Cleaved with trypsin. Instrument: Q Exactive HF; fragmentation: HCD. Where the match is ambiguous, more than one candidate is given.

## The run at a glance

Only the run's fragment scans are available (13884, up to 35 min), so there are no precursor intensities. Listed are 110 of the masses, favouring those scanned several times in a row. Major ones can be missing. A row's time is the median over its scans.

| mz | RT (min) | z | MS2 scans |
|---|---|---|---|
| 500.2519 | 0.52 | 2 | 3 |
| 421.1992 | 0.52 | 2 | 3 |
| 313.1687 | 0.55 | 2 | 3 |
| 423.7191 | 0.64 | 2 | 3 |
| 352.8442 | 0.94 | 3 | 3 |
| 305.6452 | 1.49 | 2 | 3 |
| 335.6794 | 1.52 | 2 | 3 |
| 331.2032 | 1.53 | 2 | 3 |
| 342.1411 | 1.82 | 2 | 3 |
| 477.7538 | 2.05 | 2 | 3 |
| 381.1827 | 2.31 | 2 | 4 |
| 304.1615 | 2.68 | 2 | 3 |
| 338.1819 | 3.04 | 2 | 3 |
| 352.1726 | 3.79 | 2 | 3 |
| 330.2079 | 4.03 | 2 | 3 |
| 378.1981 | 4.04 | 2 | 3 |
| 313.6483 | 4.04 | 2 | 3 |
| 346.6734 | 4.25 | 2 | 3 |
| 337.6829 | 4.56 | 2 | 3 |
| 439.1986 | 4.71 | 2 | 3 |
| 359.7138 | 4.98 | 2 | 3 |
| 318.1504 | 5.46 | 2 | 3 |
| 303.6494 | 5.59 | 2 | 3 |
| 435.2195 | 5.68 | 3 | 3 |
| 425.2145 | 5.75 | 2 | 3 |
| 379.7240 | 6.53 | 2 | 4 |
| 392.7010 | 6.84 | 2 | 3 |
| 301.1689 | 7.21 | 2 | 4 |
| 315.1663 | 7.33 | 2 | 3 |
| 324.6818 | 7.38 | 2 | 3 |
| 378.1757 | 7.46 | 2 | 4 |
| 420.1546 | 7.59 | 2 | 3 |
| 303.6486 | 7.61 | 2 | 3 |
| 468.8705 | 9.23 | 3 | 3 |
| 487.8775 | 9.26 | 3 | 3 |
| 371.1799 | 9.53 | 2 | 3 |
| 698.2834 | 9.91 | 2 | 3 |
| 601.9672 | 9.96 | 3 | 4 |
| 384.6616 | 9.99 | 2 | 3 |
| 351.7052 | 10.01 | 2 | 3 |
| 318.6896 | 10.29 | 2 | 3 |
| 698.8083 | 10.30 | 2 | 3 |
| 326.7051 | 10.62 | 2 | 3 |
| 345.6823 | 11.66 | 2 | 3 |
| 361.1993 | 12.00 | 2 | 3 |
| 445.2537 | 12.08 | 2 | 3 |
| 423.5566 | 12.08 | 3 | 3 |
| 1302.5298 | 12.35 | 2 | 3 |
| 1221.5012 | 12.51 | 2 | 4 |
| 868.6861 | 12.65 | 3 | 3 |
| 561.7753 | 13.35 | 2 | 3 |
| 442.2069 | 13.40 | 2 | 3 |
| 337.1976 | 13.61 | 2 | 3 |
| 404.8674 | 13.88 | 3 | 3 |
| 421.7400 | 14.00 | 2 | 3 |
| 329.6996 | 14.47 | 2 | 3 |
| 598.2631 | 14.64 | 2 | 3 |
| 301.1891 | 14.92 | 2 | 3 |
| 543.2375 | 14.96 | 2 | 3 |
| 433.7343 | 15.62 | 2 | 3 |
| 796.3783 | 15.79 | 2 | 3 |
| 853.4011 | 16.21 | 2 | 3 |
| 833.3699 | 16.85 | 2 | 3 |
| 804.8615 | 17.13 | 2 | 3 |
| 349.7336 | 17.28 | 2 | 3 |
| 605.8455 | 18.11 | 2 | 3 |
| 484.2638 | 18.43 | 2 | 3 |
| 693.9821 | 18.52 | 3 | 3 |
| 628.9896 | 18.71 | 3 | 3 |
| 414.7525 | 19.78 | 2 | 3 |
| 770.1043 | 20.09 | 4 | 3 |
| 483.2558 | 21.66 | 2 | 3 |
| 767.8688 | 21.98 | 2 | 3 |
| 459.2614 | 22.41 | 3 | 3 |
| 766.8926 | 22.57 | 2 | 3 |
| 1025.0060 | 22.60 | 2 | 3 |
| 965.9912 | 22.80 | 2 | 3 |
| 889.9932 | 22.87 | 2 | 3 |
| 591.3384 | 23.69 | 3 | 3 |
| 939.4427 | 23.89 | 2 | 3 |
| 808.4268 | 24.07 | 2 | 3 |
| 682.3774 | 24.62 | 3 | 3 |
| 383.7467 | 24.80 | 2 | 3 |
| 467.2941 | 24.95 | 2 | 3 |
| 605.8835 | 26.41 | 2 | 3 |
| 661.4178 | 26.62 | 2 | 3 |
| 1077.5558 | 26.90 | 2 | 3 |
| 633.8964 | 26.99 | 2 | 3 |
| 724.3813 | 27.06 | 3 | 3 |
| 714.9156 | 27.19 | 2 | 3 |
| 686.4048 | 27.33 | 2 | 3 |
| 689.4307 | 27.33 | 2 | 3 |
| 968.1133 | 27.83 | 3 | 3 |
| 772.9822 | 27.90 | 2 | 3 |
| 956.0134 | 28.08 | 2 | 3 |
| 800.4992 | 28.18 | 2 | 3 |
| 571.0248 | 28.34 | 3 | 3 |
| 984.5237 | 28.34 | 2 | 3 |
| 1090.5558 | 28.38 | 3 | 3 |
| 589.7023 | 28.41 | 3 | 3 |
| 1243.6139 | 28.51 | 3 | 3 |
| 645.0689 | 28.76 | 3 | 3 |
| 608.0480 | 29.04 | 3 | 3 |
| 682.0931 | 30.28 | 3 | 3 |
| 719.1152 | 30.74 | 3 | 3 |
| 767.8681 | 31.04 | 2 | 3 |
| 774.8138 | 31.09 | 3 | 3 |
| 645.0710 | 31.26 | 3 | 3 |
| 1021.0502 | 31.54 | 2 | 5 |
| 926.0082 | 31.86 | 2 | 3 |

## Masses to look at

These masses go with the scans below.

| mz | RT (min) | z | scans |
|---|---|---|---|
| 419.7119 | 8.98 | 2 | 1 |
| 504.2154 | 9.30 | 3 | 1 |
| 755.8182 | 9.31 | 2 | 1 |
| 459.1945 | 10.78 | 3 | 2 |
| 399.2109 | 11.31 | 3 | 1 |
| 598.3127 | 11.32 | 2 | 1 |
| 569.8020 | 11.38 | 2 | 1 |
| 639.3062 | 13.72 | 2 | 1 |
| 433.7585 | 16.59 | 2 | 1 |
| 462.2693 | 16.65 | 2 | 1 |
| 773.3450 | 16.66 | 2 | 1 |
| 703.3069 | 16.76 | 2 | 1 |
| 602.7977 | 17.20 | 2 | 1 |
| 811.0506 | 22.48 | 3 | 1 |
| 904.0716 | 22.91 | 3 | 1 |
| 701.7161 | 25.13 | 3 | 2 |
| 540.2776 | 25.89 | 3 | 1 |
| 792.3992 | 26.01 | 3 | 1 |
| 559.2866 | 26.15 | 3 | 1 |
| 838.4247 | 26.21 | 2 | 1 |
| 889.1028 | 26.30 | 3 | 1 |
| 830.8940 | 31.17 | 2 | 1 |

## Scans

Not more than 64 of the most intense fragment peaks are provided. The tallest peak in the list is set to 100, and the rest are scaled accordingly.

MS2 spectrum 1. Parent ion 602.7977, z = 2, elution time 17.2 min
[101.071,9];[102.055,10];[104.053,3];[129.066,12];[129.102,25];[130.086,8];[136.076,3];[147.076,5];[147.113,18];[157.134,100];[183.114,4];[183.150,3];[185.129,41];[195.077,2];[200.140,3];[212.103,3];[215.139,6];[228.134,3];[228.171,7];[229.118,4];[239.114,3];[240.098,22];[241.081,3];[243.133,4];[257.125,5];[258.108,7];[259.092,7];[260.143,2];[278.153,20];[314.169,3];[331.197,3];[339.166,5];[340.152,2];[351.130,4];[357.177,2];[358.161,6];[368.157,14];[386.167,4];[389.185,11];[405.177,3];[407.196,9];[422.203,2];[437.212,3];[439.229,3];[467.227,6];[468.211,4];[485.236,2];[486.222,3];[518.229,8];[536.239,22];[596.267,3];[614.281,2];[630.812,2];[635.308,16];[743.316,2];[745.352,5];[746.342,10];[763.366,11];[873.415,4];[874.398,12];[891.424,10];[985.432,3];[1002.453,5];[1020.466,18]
Peptide: ALEQQVEEMK - firm
Explained peaks: y1 147.113, y2 278.153, y3 407.196, y4 536.239, y5 635.308, y6 763.366, y7 891.424, y8 1020.466, b2 185.129, b3 314.169, y1-H2O 129.102, y1-NH3 130.086, y2-H2O 260.143, y3-H2O 389.185, y4-H2O 518.229, y6-H2O 745.352, y6-NH3 746.342, y7-H2O 873.415, y7-NH3 874.398, y7-H2O^2+ 437.212, y8-H2O 1002.453, a2 157.134, internal QV-CO 200.140, internal LE-CO 215.139, internal QV 228.134, internal VE 229.118, internal EQ-H2O 240.098, internal EE-H2O 241.081, internal LE 243.133, internal QQ 257.125, internal EQ 258.108, internal EE 259.092, internal QVE-H2O 339.166, internal VEE-H2O 340.152, internal QVE 357.177, internal VEE 358.161, internal EQQ-H2O 368.157, internal EQQ 386.167, internal EQQV 485.236, internal QVEE 486.222, immonium Q 101.071, immonium E 102.055, immonium M 104.053

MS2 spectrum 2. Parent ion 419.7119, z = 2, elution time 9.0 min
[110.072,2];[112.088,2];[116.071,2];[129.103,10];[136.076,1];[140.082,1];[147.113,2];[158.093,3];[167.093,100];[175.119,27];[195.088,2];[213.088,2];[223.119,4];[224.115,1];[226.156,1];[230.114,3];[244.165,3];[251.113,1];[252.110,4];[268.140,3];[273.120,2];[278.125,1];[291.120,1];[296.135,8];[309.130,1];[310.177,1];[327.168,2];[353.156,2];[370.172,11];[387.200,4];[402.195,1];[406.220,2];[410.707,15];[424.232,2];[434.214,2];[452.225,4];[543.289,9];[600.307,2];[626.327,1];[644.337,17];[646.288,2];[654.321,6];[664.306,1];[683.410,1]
Peptide: H[+57.0215]TGVPDR - fair; alternatively [+57.0215]-HTGVPDR - speculative
Explained peaks, assuming the first: y1 175.119, y3 387.200, y5 543.289, y6 644.337, b2 296.135, b3 353.156, b4 452.225, b6 664.306, y1-NH3 158.093, y2-NH3 273.120, y3-NH3 370.172, y6-H2O 626.327, b2-H2O 278.125, b4-H2O 434.214, a1 167.093, a2 268.140, a4 424.232, p-H2O^2+ 410.707, internal PD 213.088, immonium H 110.072, immonium R-NH3 112.088

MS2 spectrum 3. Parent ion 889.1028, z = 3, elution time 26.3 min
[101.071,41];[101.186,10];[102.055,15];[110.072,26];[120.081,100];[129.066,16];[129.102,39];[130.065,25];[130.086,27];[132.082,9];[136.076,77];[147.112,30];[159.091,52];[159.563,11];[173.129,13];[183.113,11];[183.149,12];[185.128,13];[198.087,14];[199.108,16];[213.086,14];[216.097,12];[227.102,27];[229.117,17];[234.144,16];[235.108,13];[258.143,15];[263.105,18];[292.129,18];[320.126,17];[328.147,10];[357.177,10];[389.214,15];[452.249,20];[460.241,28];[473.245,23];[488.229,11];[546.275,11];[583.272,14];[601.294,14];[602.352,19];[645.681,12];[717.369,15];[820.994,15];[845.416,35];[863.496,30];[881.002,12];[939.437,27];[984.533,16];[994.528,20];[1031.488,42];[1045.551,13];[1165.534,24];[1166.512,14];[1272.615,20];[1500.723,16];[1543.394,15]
Peptide: Q[-17.0265]TPVHGLEWIGAIDPETGGTAYNQK - speculative
Explained peaks: y1 147.112, y3 389.214, y9 939.437, y11 1165.534, y11^2+ 583.272, b2 213.086, b5 546.275, b8 845.416, b9 1031.488, b11^2+ 601.294, b12 1272.615, b14 1500.723, y1-H2O 129.102, y1-NH3 130.086, y2-NH3 258.143, b3-H2O 292.129, internal TGG-H2O 198.087, internal TGG 216.097, internal PET 328.147, immonium Q 101.071, immonium E 102.055, immonium H 110.072, immonium Y 136.076, immonium W 159.091

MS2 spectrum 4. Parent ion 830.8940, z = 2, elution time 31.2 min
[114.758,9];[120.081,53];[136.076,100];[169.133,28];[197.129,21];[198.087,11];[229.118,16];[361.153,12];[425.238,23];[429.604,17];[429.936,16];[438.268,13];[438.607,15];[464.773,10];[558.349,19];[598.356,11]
Peptide: unknown

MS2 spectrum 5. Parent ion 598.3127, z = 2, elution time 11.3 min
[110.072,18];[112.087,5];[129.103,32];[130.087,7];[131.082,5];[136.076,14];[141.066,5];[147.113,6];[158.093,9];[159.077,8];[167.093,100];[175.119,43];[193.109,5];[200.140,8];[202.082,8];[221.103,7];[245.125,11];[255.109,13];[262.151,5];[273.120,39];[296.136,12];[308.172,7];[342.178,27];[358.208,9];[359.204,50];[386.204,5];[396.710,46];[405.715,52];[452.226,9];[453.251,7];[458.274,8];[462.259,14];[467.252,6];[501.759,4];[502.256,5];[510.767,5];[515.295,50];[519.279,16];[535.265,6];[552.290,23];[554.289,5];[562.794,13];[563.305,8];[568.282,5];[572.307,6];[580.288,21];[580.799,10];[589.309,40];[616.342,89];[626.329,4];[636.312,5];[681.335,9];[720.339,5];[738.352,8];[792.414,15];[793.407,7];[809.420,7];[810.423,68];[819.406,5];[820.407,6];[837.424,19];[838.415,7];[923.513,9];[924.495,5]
Peptide: ASNLH[+57.0215]TGVPSR - good
Explained peaks: y1 175.119, y2 262.151, y3 359.204, y4 458.274, y5 515.295, y6 616.342, y7 810.423, y7^2+ 405.715, y8 923.513, y8^2+ 462.259, y9^2+ 519.279, y10^2+ 562.794, b2 159.077, b3 273.120, b4 386.204, b5 580.288, b6 681.335, b7 738.352, b8 837.424, y1-NH3 158.093, y3-NH3 342.178, y7-H2O 792.414, y7-H2O^2+ 396.710, y8-H2O^2+ 453.251, y9-NH3^2+ 510.767, b2-H2O 141.066, b3-H2O 255.109, b7-H2O 720.339, b8-H2O 819.406, b10-H2O^2+ 502.256, a2 131.082, a3 245.125, a4 358.208, a5 552.290, p-H2O^2+ 589.309, internal SN 202.082, internal H[+57.0215]T 296.136, internal LH[+57.0215] 308.172, internal H[+57.0215]TGV 452.226, immonium H 110.072, immonium R-NH3 112.087

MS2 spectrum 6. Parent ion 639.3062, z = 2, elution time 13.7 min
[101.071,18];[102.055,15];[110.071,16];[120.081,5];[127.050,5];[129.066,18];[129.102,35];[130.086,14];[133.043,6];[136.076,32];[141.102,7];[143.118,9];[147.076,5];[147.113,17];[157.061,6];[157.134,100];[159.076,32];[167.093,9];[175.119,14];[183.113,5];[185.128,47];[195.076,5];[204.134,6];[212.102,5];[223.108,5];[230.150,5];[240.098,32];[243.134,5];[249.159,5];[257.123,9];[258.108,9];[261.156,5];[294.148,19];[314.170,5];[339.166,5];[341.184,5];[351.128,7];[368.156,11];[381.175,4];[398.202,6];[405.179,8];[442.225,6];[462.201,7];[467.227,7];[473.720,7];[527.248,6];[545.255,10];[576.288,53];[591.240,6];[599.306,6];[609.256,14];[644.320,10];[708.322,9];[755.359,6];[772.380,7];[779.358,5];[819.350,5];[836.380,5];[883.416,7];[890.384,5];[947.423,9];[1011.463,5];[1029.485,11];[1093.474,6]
Peptide: ALEQQVE[+57.0215]EM[+15.9949]K - tentative; alternatively ALEQQVEE[+57.0215]M[+15.9949]K - speculative
Explained peaks, assuming the first: y1 147.113, y2 294.148, y4 609.256, y5 708.322, y6 836.380, y8 1093.474, b2 185.128, b3 314.170, b4 442.225, y1-H2O 129.102, y1-NH3 130.086, y2-CH4SO 230.150, y3-H2O 405.179, y4-CH4SO 545.255, y4-H2O 591.240, y5-CH4SO 644.320, y6-CH4SO 772.380, y6-NH3 819.350, y7-H2O^2+ 473.720, y8-CH4SO 1029.485, a2 157.134, immonium Q 101.071, immonium E 102.055

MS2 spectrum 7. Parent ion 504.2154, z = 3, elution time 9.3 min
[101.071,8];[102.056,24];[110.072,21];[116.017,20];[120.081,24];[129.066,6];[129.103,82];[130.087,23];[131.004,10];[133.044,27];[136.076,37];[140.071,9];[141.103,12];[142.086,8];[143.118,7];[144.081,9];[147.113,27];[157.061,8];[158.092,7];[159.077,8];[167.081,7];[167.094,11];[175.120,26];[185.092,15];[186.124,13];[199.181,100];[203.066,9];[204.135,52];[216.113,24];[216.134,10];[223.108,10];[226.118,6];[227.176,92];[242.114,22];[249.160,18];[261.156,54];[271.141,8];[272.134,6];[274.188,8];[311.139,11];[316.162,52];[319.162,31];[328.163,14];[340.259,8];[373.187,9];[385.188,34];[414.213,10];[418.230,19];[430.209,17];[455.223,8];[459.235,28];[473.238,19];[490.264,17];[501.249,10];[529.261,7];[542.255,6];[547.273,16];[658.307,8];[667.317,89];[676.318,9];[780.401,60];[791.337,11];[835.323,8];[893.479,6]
Peptide: KGTGEC[+57.0215]SDEEVDGK - firm
Explained peaks: y1 147.113, y2 204.135, y3 319.162, y4 418.230, y5 547.273, y6 676.318, y7 791.337, b2 186.124, b5 473.238, b8 835.323, y1-H2O 129.103, y1-NH3 130.087, y5-H2O 529.261, y6-H2O 658.307, b5-H2O 455.223, immonium E 102.056, immonium C(cam) 133.044

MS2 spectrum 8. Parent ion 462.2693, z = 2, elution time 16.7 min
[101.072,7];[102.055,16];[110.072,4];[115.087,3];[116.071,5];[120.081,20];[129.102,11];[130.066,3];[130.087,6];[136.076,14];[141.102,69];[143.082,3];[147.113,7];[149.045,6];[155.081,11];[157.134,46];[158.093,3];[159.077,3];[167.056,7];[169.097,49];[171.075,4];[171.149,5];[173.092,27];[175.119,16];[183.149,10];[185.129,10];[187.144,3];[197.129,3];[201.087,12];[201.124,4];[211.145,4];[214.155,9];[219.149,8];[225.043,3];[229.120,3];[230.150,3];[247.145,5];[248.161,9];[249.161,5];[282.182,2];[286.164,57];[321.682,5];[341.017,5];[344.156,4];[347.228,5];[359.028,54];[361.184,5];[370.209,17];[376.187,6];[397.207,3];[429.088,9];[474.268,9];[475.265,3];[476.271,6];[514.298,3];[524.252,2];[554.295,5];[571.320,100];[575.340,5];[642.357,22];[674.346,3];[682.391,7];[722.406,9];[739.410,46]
Peptide: ALPAPIE[+57.0215]R - good
Explained peaks: y1 175.119, y2 361.184, y3 474.268, y4 571.320, y4^2+ 286.164, y5 642.357, y5^2+ 321.682, y6 739.410, y6^2+ 370.209, b2 185.129, b3 282.182, y1-NH3 158.093, y2-NH3 344.156, y4-NH3 554.295, a2 157.134, internal PA-CO 141.102, internal PA 169.097, internal LP-CO 183.149, internal LP 211.145, internal PIE[+57.0215] 397.207

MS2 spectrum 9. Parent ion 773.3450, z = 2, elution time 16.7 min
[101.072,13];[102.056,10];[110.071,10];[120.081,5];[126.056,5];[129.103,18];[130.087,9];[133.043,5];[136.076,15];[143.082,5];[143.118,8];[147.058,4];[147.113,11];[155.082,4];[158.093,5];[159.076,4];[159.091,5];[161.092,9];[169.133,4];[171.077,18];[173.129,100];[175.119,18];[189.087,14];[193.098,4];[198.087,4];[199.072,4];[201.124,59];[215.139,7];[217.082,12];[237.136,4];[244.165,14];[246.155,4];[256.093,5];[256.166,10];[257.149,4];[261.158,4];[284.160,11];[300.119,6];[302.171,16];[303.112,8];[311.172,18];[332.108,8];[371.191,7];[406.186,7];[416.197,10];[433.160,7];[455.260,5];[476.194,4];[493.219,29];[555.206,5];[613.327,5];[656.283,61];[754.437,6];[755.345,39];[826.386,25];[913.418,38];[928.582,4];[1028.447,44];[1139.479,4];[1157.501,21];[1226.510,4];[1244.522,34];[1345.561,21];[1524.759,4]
Peptide: SLTSEDSAVYSC[+57.0215]AR - fair
Explained peaks: y1 175.119, y2 246.155, y3 406.186, y4 493.219, y5 656.283, y6 755.345, y7 826.386, y8 913.418, y9 1028.447, y10 1157.501, y11 1244.522, y12 1345.561, b2 201.124, b3 302.171, y1-NH3 158.093, y4-NH3 476.194, y10-H2O 1139.479, y11-H2O 1226.510, b3-H2O 284.160, b4-H2O 371.191, a2 173.129, internal SA 159.076, internal TS-CO 161.092, internal TS-H2O 171.077, internal TS 189.087, internal SE-H2O 199.072, internal LT 215.139, internal SE 217.082, internal SED 332.108, immonium E 102.056, immonium C(cam) 133.043, immonium Y 136.076

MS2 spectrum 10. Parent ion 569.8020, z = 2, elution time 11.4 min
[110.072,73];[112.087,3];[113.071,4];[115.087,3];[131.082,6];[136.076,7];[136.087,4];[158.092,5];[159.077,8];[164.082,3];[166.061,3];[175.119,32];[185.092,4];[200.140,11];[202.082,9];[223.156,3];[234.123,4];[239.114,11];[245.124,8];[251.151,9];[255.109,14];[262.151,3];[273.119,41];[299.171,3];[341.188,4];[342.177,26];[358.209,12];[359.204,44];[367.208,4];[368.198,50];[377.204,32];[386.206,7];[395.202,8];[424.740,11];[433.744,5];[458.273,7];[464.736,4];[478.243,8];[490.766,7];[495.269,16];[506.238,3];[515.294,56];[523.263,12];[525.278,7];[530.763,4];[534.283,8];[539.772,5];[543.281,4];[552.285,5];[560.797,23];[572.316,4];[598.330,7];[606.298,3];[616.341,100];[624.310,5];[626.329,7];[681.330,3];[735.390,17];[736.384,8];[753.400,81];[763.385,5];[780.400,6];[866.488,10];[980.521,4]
Compared with scan 5, the neutral mass is about 57.02 Da lighter. Recurring here: that scan's b3, b4, y1, y2, y3, y4, y5 and y6. Moved by the same mass: that scan's b5 to 523.263, b6 to 624.310, b7 to 681.330, b8 to 780.400, y7 to 753.400.
Peptide: ASNLHTGVPSR - firm
Explained peaks: y1 175.119, y2 262.151, y3 359.204, y4 458.273, y5 515.294, y6 616.341, y7 753.400, y7^2+ 377.204, y8 866.488, y8^2+ 433.744, y9 980.521, y9^2+ 490.766, y10^2+ 534.283, b2 159.077, b3 273.119, b4 386.206, b5 523.263, b6 624.310, b7 681.330, b8 780.400, y1-NH3 158.092, y3-NH3 342.177, y6-H2O 598.330, y7-H2O 735.390, y8-H2O^2+ 424.740, y10-H2O^2+ 525.278, b3-H2O 255.109, b5-NH3 506.238, b6-H2O 606.298, a2 131.082, a3 245.124, a4 358.209, a5 495.269, p-H2O^2+ 560.797, internal PS 185.092, internal SN 202.082, internal LH-CO 223.156, internal HT 239.114, internal LH 251.151, internal HTGV 395.202, immonium H 110.072, immonium R-NH3 112.087

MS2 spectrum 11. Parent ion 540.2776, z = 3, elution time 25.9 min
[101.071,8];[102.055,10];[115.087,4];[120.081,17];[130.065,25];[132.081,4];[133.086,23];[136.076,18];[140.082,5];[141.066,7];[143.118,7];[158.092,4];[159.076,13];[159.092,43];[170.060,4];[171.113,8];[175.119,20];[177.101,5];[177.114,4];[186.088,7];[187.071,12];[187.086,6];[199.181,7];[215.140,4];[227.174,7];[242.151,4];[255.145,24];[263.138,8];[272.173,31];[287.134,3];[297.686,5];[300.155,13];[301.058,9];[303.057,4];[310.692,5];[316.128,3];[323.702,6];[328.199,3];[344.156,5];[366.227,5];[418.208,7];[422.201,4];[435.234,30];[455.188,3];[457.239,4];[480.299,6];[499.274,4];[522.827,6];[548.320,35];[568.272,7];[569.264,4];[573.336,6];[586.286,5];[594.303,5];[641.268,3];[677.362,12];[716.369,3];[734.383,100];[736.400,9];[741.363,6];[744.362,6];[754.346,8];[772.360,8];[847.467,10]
Peptide: TGQGLEWIGEIYPR - firm
Explained peaks: y1 175.119, y2 272.173, y3 435.234, y4 548.320, y5 677.362, y6 734.383, y7 847.467, b2 159.076, b3 287.134, b4 344.156, b5 457.239, b6 586.286, b7 772.360, y1-NH3 158.092, y2-NH3 255.145, y3-NH3 418.208, y6-H2O 716.369, b2-H2O 141.066, b6-H2O 568.272, b7-H2O 754.346, internal GL-CO 143.118, internal GL 171.113, internal GQ 186.088, internal GE 187.071, internal GLE 300.155, internal EW 316.128, immonium Q 101.071, immonium E 102.055, immonium Y 136.076, immonium W 159.092

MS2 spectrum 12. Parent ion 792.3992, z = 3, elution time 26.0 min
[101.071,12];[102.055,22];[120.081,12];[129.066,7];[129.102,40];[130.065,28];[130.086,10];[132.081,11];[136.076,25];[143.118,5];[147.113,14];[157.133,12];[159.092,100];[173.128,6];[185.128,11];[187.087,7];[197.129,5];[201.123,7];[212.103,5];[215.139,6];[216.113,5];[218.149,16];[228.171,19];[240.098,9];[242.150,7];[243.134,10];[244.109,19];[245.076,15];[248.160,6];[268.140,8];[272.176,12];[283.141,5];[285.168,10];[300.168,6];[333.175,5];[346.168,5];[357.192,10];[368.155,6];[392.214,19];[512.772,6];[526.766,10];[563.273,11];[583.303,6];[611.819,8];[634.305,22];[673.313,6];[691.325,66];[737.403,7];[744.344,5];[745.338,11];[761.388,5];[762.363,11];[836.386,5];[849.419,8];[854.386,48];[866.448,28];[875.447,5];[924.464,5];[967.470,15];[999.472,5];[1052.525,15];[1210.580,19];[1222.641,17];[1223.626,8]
Peptide: QRPGQGLEWIGWIYQGSGNTK - fair
Explained peaks: y1 147.113, y2 248.160, y6 563.273, y7 691.325, y7^2+ 346.168, y8 854.386, y9 967.470, y11 1210.580, b2 285.168, b7 737.403, b8 866.448, b9 1052.525, b9^2+ 526.766, b10^2+ 583.303, b11 1222.641, b11^2+ 611.819, b13^2+ 761.388, y1-H2O 129.102, y1-NH3 130.086, y7-H2O 673.313, y8-H2O 836.386, b2-NH3 268.140, b8-NH3 849.419, a1 101.071, internal LE-CO 215.139, internal GW-CO 216.113, internal LE 243.134, internal GW 244.109, internal WI-CO 272.176, internal PGQ 283.141, internal WI 300.168, internal WIG 357.192, immonium E 102.055, immonium Y 136.076, immonium W 159.092

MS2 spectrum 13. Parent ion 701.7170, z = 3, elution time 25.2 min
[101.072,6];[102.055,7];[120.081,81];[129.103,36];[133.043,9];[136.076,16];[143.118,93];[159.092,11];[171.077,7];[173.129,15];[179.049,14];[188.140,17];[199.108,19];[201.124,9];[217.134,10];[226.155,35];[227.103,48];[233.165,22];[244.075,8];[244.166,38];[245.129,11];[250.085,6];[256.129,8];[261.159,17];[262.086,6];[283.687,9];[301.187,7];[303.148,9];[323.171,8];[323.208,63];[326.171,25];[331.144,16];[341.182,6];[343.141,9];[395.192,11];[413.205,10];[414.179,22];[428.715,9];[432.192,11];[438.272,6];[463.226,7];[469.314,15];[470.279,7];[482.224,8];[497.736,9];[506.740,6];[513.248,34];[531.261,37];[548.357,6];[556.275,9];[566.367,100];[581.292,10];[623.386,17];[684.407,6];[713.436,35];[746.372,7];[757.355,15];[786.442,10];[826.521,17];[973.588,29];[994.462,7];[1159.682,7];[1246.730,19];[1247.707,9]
Peptide: PC[+57.0215]PAPPVAGPSVFLFPPKPK - good
Explained peaks: y2 244.166, y4 469.314, y5 566.367, y5^2+ 283.687, y6 713.436, y7 826.521, y8 973.588, y10 1159.682, y1-H2O 129.103, y2-H2O 226.155, internal PPK 323.208, internal GPSV 341.182, internal FPPK 470.279, immonium F 120.081, immonium C(cam) 133.043

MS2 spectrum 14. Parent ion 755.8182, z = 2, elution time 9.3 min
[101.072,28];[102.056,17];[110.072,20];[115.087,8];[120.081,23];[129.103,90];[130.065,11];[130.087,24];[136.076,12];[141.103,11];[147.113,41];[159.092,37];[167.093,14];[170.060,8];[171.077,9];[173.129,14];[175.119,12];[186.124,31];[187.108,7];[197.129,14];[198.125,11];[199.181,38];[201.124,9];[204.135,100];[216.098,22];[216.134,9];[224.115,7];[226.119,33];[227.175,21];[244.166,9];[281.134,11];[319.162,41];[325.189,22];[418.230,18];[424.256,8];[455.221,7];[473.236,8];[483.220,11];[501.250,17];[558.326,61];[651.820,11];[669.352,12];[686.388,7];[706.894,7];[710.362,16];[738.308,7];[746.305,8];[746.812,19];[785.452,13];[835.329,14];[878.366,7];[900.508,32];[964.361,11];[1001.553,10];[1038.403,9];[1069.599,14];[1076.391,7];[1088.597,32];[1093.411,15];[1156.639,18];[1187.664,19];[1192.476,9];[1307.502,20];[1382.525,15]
The same neutral mass as scan 7, in a different charge state and at about the same time. Shared peaks include scan 7's b2, b5, b8, y1, y2, y3 and y4.
Peptide: KGTGEC[+57.0215]SDEEVDGK - firm
Explained peaks: y1 147.113, y2 204.135, y3 319.162, y4 418.230, y8 878.366, y9 1038.403, y13 1382.525, b2 186.124, b5 473.236, b8 835.329, b9 964.361, b10 1093.411, b11 1192.476, b12 1307.502, y1-H2O 129.103, y1-NH3 130.087, y2-NH3 187.108, b5-H2O 455.221, b10-NH3 1076.391, p-H2O^2+ 746.812, internal GTG 216.098, immonium E 102.056
Looks chimeric with: VPQVSTPTLVEVSR (2+), giving y1 175.119, b2 197.129, b3 325.189, b4 424.256, y10 1088.597, y11 1187.664

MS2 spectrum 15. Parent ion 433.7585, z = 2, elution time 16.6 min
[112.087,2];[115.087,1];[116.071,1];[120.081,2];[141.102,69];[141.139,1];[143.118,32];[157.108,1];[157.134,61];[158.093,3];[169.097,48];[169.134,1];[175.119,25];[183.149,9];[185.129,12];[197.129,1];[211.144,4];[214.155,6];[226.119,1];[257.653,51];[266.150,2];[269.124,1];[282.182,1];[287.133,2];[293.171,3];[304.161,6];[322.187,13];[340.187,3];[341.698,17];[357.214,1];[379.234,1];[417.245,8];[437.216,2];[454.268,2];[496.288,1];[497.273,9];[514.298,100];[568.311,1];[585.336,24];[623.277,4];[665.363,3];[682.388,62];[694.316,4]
Compared with scan 8, this peptide measures about 57.02 Da lighter. The peaks in common include scan 8's b2, b3 and y1. Moved by the same mass, divided by the ion's charge: that scan's y2 to 304.161, y3 to 417.245, y4 to 514.298, y4^2+ to 257.653, y5 to 585.336.
Peptide: ALPAPIER - firm
Explained peaks: y1 175.119, y2 304.161, y3 417.245, y4 514.298, y4^2+ 257.653, y5 585.336, y5^2+ 293.171, y6 682.388, y6^2+ 341.698, b2 185.129, b3 282.182, y1-H2O 157.108, y1-NH3 158.093, y2-NH3 287.133, y4-H2O 496.288, y4-NH3 497.273, y5-NH3 568.311, y6-NH3 665.363, a2 157.134, internal PA-CO 141.102, internal PA 169.097, internal LP-CO 183.149, internal LP 211.144, internal PAP 266.150, internal PIE 340.187, internal LPAP 379.234, immonium R-NH3 112.087

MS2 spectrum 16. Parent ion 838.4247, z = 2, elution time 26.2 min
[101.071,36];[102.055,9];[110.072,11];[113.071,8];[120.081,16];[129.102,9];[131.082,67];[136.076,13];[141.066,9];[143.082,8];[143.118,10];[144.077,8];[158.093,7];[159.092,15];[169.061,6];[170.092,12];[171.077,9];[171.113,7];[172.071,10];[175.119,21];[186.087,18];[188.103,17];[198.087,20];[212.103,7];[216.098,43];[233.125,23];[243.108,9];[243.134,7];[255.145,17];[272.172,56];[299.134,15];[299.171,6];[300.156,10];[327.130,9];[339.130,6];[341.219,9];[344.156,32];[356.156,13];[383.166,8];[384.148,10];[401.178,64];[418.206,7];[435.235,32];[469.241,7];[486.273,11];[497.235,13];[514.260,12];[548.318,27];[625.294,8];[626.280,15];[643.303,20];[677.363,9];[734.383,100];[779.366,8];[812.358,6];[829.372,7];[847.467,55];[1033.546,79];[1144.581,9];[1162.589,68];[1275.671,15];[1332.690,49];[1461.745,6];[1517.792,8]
Compared with scan 11, this peptide measures about 57.02 Da heavier. Recurring here: that scan's y1, y2, y3, y4, y5, y6 and y7. Moved by the same mass: scan 11's b2 to 216.098, b3 to 344.156, b4 to 401.178, b5 to 514.260, b6 to 643.303.
Peptide: [+57.0215]-TGQGLEWIGEIYPR - tentative
Explained peaks: y1 175.119, y2 272.172, y3 435.235, y4 548.318, y5 677.363, y6 734.383, y7 847.467, y8 1033.546, y9 1162.589, y10 1275.671, y11 1332.690, b2 216.098, b3 344.156, b4 401.178, b5 514.260, b6 643.303, y1-NH3 158.093, y2-NH3 255.145, y3-NH3 418.206, y9-H2O 1144.581, b2-H2O 198.087, b3-NH3 327.130, b4-H2O 383.166, b4-NH3 384.148, b5-NH3 497.235, b6-H2O 625.294, b6-NH3 626.280, b7-NH3 812.358, a1 131.082, a2 188.103, internal GL-CO 143.118, internal GL 171.113, internal GQ 186.087, internal GQG 243.108, internal LE 243.134, internal QGL 299.171, internal GLE 300.156, immonium Q 101.071, immonium E 102.055, immonium Y 136.076, immonium W 159.092

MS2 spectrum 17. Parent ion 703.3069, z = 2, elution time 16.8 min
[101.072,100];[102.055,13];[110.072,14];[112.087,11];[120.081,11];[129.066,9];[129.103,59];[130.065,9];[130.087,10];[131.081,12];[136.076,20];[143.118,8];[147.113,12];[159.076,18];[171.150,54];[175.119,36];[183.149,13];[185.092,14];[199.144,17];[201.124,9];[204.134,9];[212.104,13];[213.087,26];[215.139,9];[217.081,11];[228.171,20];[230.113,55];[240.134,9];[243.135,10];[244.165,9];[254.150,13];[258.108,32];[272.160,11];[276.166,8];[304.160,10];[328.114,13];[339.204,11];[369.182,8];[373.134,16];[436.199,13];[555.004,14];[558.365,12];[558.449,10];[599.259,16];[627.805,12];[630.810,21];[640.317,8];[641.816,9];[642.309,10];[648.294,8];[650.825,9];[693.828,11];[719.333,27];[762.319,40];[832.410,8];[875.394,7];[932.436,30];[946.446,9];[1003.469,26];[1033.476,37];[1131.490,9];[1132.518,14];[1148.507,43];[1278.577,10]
Peptide: [+57.0215]-AEDTGIYYC[+57.0215]TR - tentative; alternatively AE[+57.0215]DTGIYYC[+57.0215]TR - speculative
Explained peaks, assuming the first: y1 175.119, y2 276.166, y3 436.199, y4 599.259, y5 762.319, y6 875.394, y7 932.436, y8 1033.476, y9 1148.507, b1 129.066, b2 258.108, b3 373.134, y9-NH3 1131.490, a1 101.072, a2 230.113, internal TG-CO 131.081, internal TG 159.076, internal DT 217.081, internal TGI-H2O 254.150, internal TGI 272.160, immonium E 102.055, immonium R-NH3 112.087, immonium Y 136.076

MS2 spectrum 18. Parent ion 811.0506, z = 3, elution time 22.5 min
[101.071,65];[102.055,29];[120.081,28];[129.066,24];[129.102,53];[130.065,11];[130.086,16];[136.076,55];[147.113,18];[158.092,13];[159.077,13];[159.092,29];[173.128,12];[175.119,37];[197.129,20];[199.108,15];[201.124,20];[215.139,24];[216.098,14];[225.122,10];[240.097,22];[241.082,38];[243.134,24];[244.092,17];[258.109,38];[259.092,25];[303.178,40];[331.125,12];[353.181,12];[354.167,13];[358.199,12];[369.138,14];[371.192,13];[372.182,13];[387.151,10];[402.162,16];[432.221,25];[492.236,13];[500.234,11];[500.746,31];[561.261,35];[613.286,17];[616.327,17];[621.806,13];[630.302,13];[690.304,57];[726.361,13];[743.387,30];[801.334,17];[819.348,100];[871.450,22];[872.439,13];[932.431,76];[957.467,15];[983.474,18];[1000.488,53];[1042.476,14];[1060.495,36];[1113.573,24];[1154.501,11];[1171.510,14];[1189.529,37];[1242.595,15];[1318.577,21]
Peptide: KMQQNIQELEEQLEEEEGAR - firm
Explained peaks: y1 175.119, y3 303.178, y4 432.221, y5 561.261, y6 690.304, y7 819.348, y8 932.431, y9 1060.495, y10 1189.529, y11 1318.577, b5 630.302, b6 743.387, b7 871.450, b8 1000.488, b8^2+ 500.746, b9 1113.573, b10^2+ 621.806, y1-NH3 158.092, y7-H2O 801.334, y9-H2O 1042.476, b6-NH3 726.361, b8-NH3^2+ 492.236, internal GA 129.066, internal EL-CO 215.139, internal EL-H2O 225.122, internal QE-H2O 240.097, internal EE-H2O 241.082, internal EL 243.134, internal QE 258.109, internal EE 259.092, internal IQE-H2O 353.181, internal EEQ-H2O 369.138, internal IQE 371.192, internal EEQ 387.151, internal QELE 500.234, immonium Q 101.071, immonium E 102.055

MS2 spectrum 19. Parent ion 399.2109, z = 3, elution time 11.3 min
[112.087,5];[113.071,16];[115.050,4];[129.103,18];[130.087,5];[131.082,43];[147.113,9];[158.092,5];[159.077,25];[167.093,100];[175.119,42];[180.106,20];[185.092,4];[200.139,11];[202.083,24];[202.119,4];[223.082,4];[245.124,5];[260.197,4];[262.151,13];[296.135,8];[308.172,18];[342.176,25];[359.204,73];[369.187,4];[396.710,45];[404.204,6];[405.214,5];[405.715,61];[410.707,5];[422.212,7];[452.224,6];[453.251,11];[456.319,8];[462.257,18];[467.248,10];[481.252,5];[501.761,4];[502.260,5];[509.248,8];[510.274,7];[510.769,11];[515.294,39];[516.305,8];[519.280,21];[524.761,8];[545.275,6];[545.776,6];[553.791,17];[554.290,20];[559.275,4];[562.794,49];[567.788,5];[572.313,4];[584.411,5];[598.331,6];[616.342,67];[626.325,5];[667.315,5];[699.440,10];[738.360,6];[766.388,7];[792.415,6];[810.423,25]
Same neutral mass as scan 5, in a different charge state and at about the same time. Recurring here: scan 5's y3, y5, y6, y7, y7^2+, y8^2+, y9^2+ and y10^2+.
Peptide: ASNLH[+57.0215]TGVPSR - good
Explained peaks: y1 175.119, y2 262.151, y3 359.204, y3^2+ 180.106, y5 515.294, y6 616.342, y7 810.423, y7^2+ 405.715, y8^2+ 462.257, y9^2+ 519.280, y10^2+ 562.794, b2 159.077, b7 738.360, y1-NH3 158.092, y3-NH3 342.176, y6-H2O 598.331, y7-H2O 792.415, y7-H2O^2+ 396.710, y8-H2O^2+ 453.251, y9-H2O^2+ 510.274, y9-NH3^2+ 510.769, y10-H2O^2+ 553.791, a2 131.082, a3 245.124, internal PS 185.092, internal SN 202.083, internal H[+57.0215]T 296.135, internal LH[+57.0215] 308.172, internal NLH[+57.0215] 422.212, internal H[+57.0215]TGV 452.224, internal SNLH[+57.0215] 509.248, immonium R-NH3 112.087, y10-H2O^2+ isotope 554.290

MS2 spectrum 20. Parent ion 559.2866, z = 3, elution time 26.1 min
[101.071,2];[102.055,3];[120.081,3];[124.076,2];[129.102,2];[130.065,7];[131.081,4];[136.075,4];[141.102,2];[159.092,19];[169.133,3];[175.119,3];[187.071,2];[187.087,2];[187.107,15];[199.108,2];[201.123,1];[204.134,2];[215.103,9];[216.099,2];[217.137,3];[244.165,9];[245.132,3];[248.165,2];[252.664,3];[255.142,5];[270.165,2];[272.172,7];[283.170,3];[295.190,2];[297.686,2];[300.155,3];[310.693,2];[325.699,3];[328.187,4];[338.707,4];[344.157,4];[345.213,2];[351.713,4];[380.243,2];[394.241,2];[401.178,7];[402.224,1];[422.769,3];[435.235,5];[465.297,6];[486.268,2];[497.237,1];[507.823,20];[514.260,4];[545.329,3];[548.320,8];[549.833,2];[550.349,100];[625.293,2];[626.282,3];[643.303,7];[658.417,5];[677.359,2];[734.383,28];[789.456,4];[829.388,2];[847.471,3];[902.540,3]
Compared with scan 11, this peptide measures about 57.03 Da heavier. Recurring here: that scan's y1, y2, y3, y4, y5, y6 and y7. Shifted by that mass: scan 11's b2 to 216.099, b3 to 344.157, b4 to 401.178, b5 to 514.260, b6 to 643.303.
Peptide: [+57.0215]-TGQGLEWIGEIYPR - fair
Explained peaks: y1 175.119, y2 272.172, y3 435.235, y4 548.320, y5 677.359, y6 734.383, y7 847.471, b2 216.099, b3 344.157, b4 401.178, b5 514.260, b6 643.303, b7 829.388, y2-NH3 255.142, b5-NH3 497.237, b6-H2O 625.293, b6-NH3 626.282, a1 131.081, a5 486.268, internal GLE 300.155, immonium Q 101.071, immonium E 102.055, immonium Y 136.075, immonium W 159.092

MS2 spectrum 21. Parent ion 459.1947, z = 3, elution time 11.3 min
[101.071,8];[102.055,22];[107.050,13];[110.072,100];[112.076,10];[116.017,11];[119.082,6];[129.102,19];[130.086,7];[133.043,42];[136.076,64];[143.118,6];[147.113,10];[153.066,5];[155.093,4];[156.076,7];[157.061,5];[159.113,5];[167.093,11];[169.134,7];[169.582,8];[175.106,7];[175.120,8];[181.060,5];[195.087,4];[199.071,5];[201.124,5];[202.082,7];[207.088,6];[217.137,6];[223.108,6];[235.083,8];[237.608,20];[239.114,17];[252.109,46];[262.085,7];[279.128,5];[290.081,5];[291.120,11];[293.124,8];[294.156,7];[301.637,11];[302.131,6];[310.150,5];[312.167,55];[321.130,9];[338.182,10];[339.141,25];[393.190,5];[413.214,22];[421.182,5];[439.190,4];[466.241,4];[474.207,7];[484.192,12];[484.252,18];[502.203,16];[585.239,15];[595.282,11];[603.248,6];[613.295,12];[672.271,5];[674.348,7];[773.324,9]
Peptide: HNSYTC[+57.0215]EATHK[+27.9949] - speculative; alternatively HNSYTC[+57.0215]EAT[+27.9949]HK - speculative
Explained peaks, assuming the first: y1 175.106, y2 312.167, y3 413.214, y4 484.252, y5 613.295, y6 773.324, b2 252.109, b3 339.141, b4 502.203, b5 603.248, b5^2+ 302.131, y2-H2O 294.156, y4-H2O 466.241, y5-H2O 595.282, b2-NH3 235.083, b3-H2O 321.130, b4-H2O 484.192, b5-H2O 585.239, b5-H2O^2+ 293.124, a4 474.207, internal NS 202.082, internal TH 239.114, internal TC[+57.0215] 262.085, internal C[+57.0215]E 290.081, internal ATH 310.150, internal EATH 439.190, immonium E 102.055, immonium H 110.072, immonium C(cam) 133.043, immonium Y 136.076

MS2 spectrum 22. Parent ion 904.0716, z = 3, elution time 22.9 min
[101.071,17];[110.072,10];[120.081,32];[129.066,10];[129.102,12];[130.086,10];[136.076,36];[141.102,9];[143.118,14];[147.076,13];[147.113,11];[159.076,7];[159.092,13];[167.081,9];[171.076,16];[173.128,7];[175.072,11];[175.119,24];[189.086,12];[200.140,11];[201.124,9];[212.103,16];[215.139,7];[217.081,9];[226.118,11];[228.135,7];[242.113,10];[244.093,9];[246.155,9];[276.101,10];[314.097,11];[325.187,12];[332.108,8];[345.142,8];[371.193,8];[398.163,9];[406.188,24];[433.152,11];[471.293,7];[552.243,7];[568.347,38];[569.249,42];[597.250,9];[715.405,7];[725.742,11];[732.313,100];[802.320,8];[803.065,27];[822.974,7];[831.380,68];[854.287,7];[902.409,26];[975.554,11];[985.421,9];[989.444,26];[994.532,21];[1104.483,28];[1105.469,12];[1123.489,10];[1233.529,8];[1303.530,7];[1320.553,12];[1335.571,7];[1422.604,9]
Peptide: SSSTTYM[+15.9949]QLASLTSEDSAVYYC[+57.0215]AR picked at isotope +3 - good
Explained peaks: y1 175.119, y2 246.155, y3 406.188, y4 569.249, y5 732.313, y6 831.380, y7 902.409, y8 989.444, y9 1104.483, y10 1233.529, y11 1320.553, b2 175.072, y11-NH3 1303.530, b3-H2O 244.093, b4-H2O 345.142, a2 147.076, internal AS 159.076, internal ST-H2O 171.076, internal SL-CO 173.128, internal ST 189.086, internal SL 201.124, internal LT 215.139, internal SE 217.081, internal M[+15.9949]Q 276.101, internal SED-H2O 314.097, internal SED 332.108, immonium Q 101.071, immonium Y 136.076

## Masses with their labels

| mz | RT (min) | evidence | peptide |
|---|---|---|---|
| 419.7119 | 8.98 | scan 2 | H[+57.0215]TGVPDR (site uncertain) |
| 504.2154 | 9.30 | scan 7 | KGTGEC[+57.0215]SDEEVDGK |
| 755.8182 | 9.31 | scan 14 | KGTGEC[+57.0215]SDEEVDGK |
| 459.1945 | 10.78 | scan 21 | HNSYTC[+57.0215]EATHK[+27.9949] (only a guess) |
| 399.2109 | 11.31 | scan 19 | ASNLH[+57.0215]TGVPSR |
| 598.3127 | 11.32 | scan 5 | ASNLH[+57.0215]TGVPSR |
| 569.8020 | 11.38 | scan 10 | ASNLHTGVPSR |
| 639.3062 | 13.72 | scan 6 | ALEQQVE[+57.0215]EM[+15.9949]K (only a guess) |
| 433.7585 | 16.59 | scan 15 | ALPAPIER |
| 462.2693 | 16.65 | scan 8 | ALPAPIE[+57.0215]R |
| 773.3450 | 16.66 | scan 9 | SLTSEDSAVYSC[+57.0215]AR (uncertain) |
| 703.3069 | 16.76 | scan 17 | [+57.0215]-AEDTGIYYC[+57.0215]TR (site uncertain) |
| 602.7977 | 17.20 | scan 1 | ALEQQVEEMK |
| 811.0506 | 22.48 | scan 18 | KMQQNIQELEEQLEEEEGAR |
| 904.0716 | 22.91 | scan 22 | SSSTTYM[+15.9949]QLASLTSEDSAVYYC[+57.0215]AR picked at isotope +3 |
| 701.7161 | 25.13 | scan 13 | PC[+57.0215]PAPPVAGPSVFLFPPKPK |
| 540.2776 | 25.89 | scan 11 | TGQGLEWIGEIYPR |
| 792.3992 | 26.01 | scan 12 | QRPGQGLEWIGWIYQGSGNTK (uncertain) |
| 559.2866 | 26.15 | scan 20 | [+57.0215]-TGQGLEWIGEIYPR (uncertain) |
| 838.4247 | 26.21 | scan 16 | [+57.0215]-TGQGLEWIGEIYPR (uncertain) |
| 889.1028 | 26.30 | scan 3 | Q[-17.0265]TPVHGLEWIGAIDPETGGTAYNQK (only a guess) |
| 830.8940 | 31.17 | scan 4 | unassigned |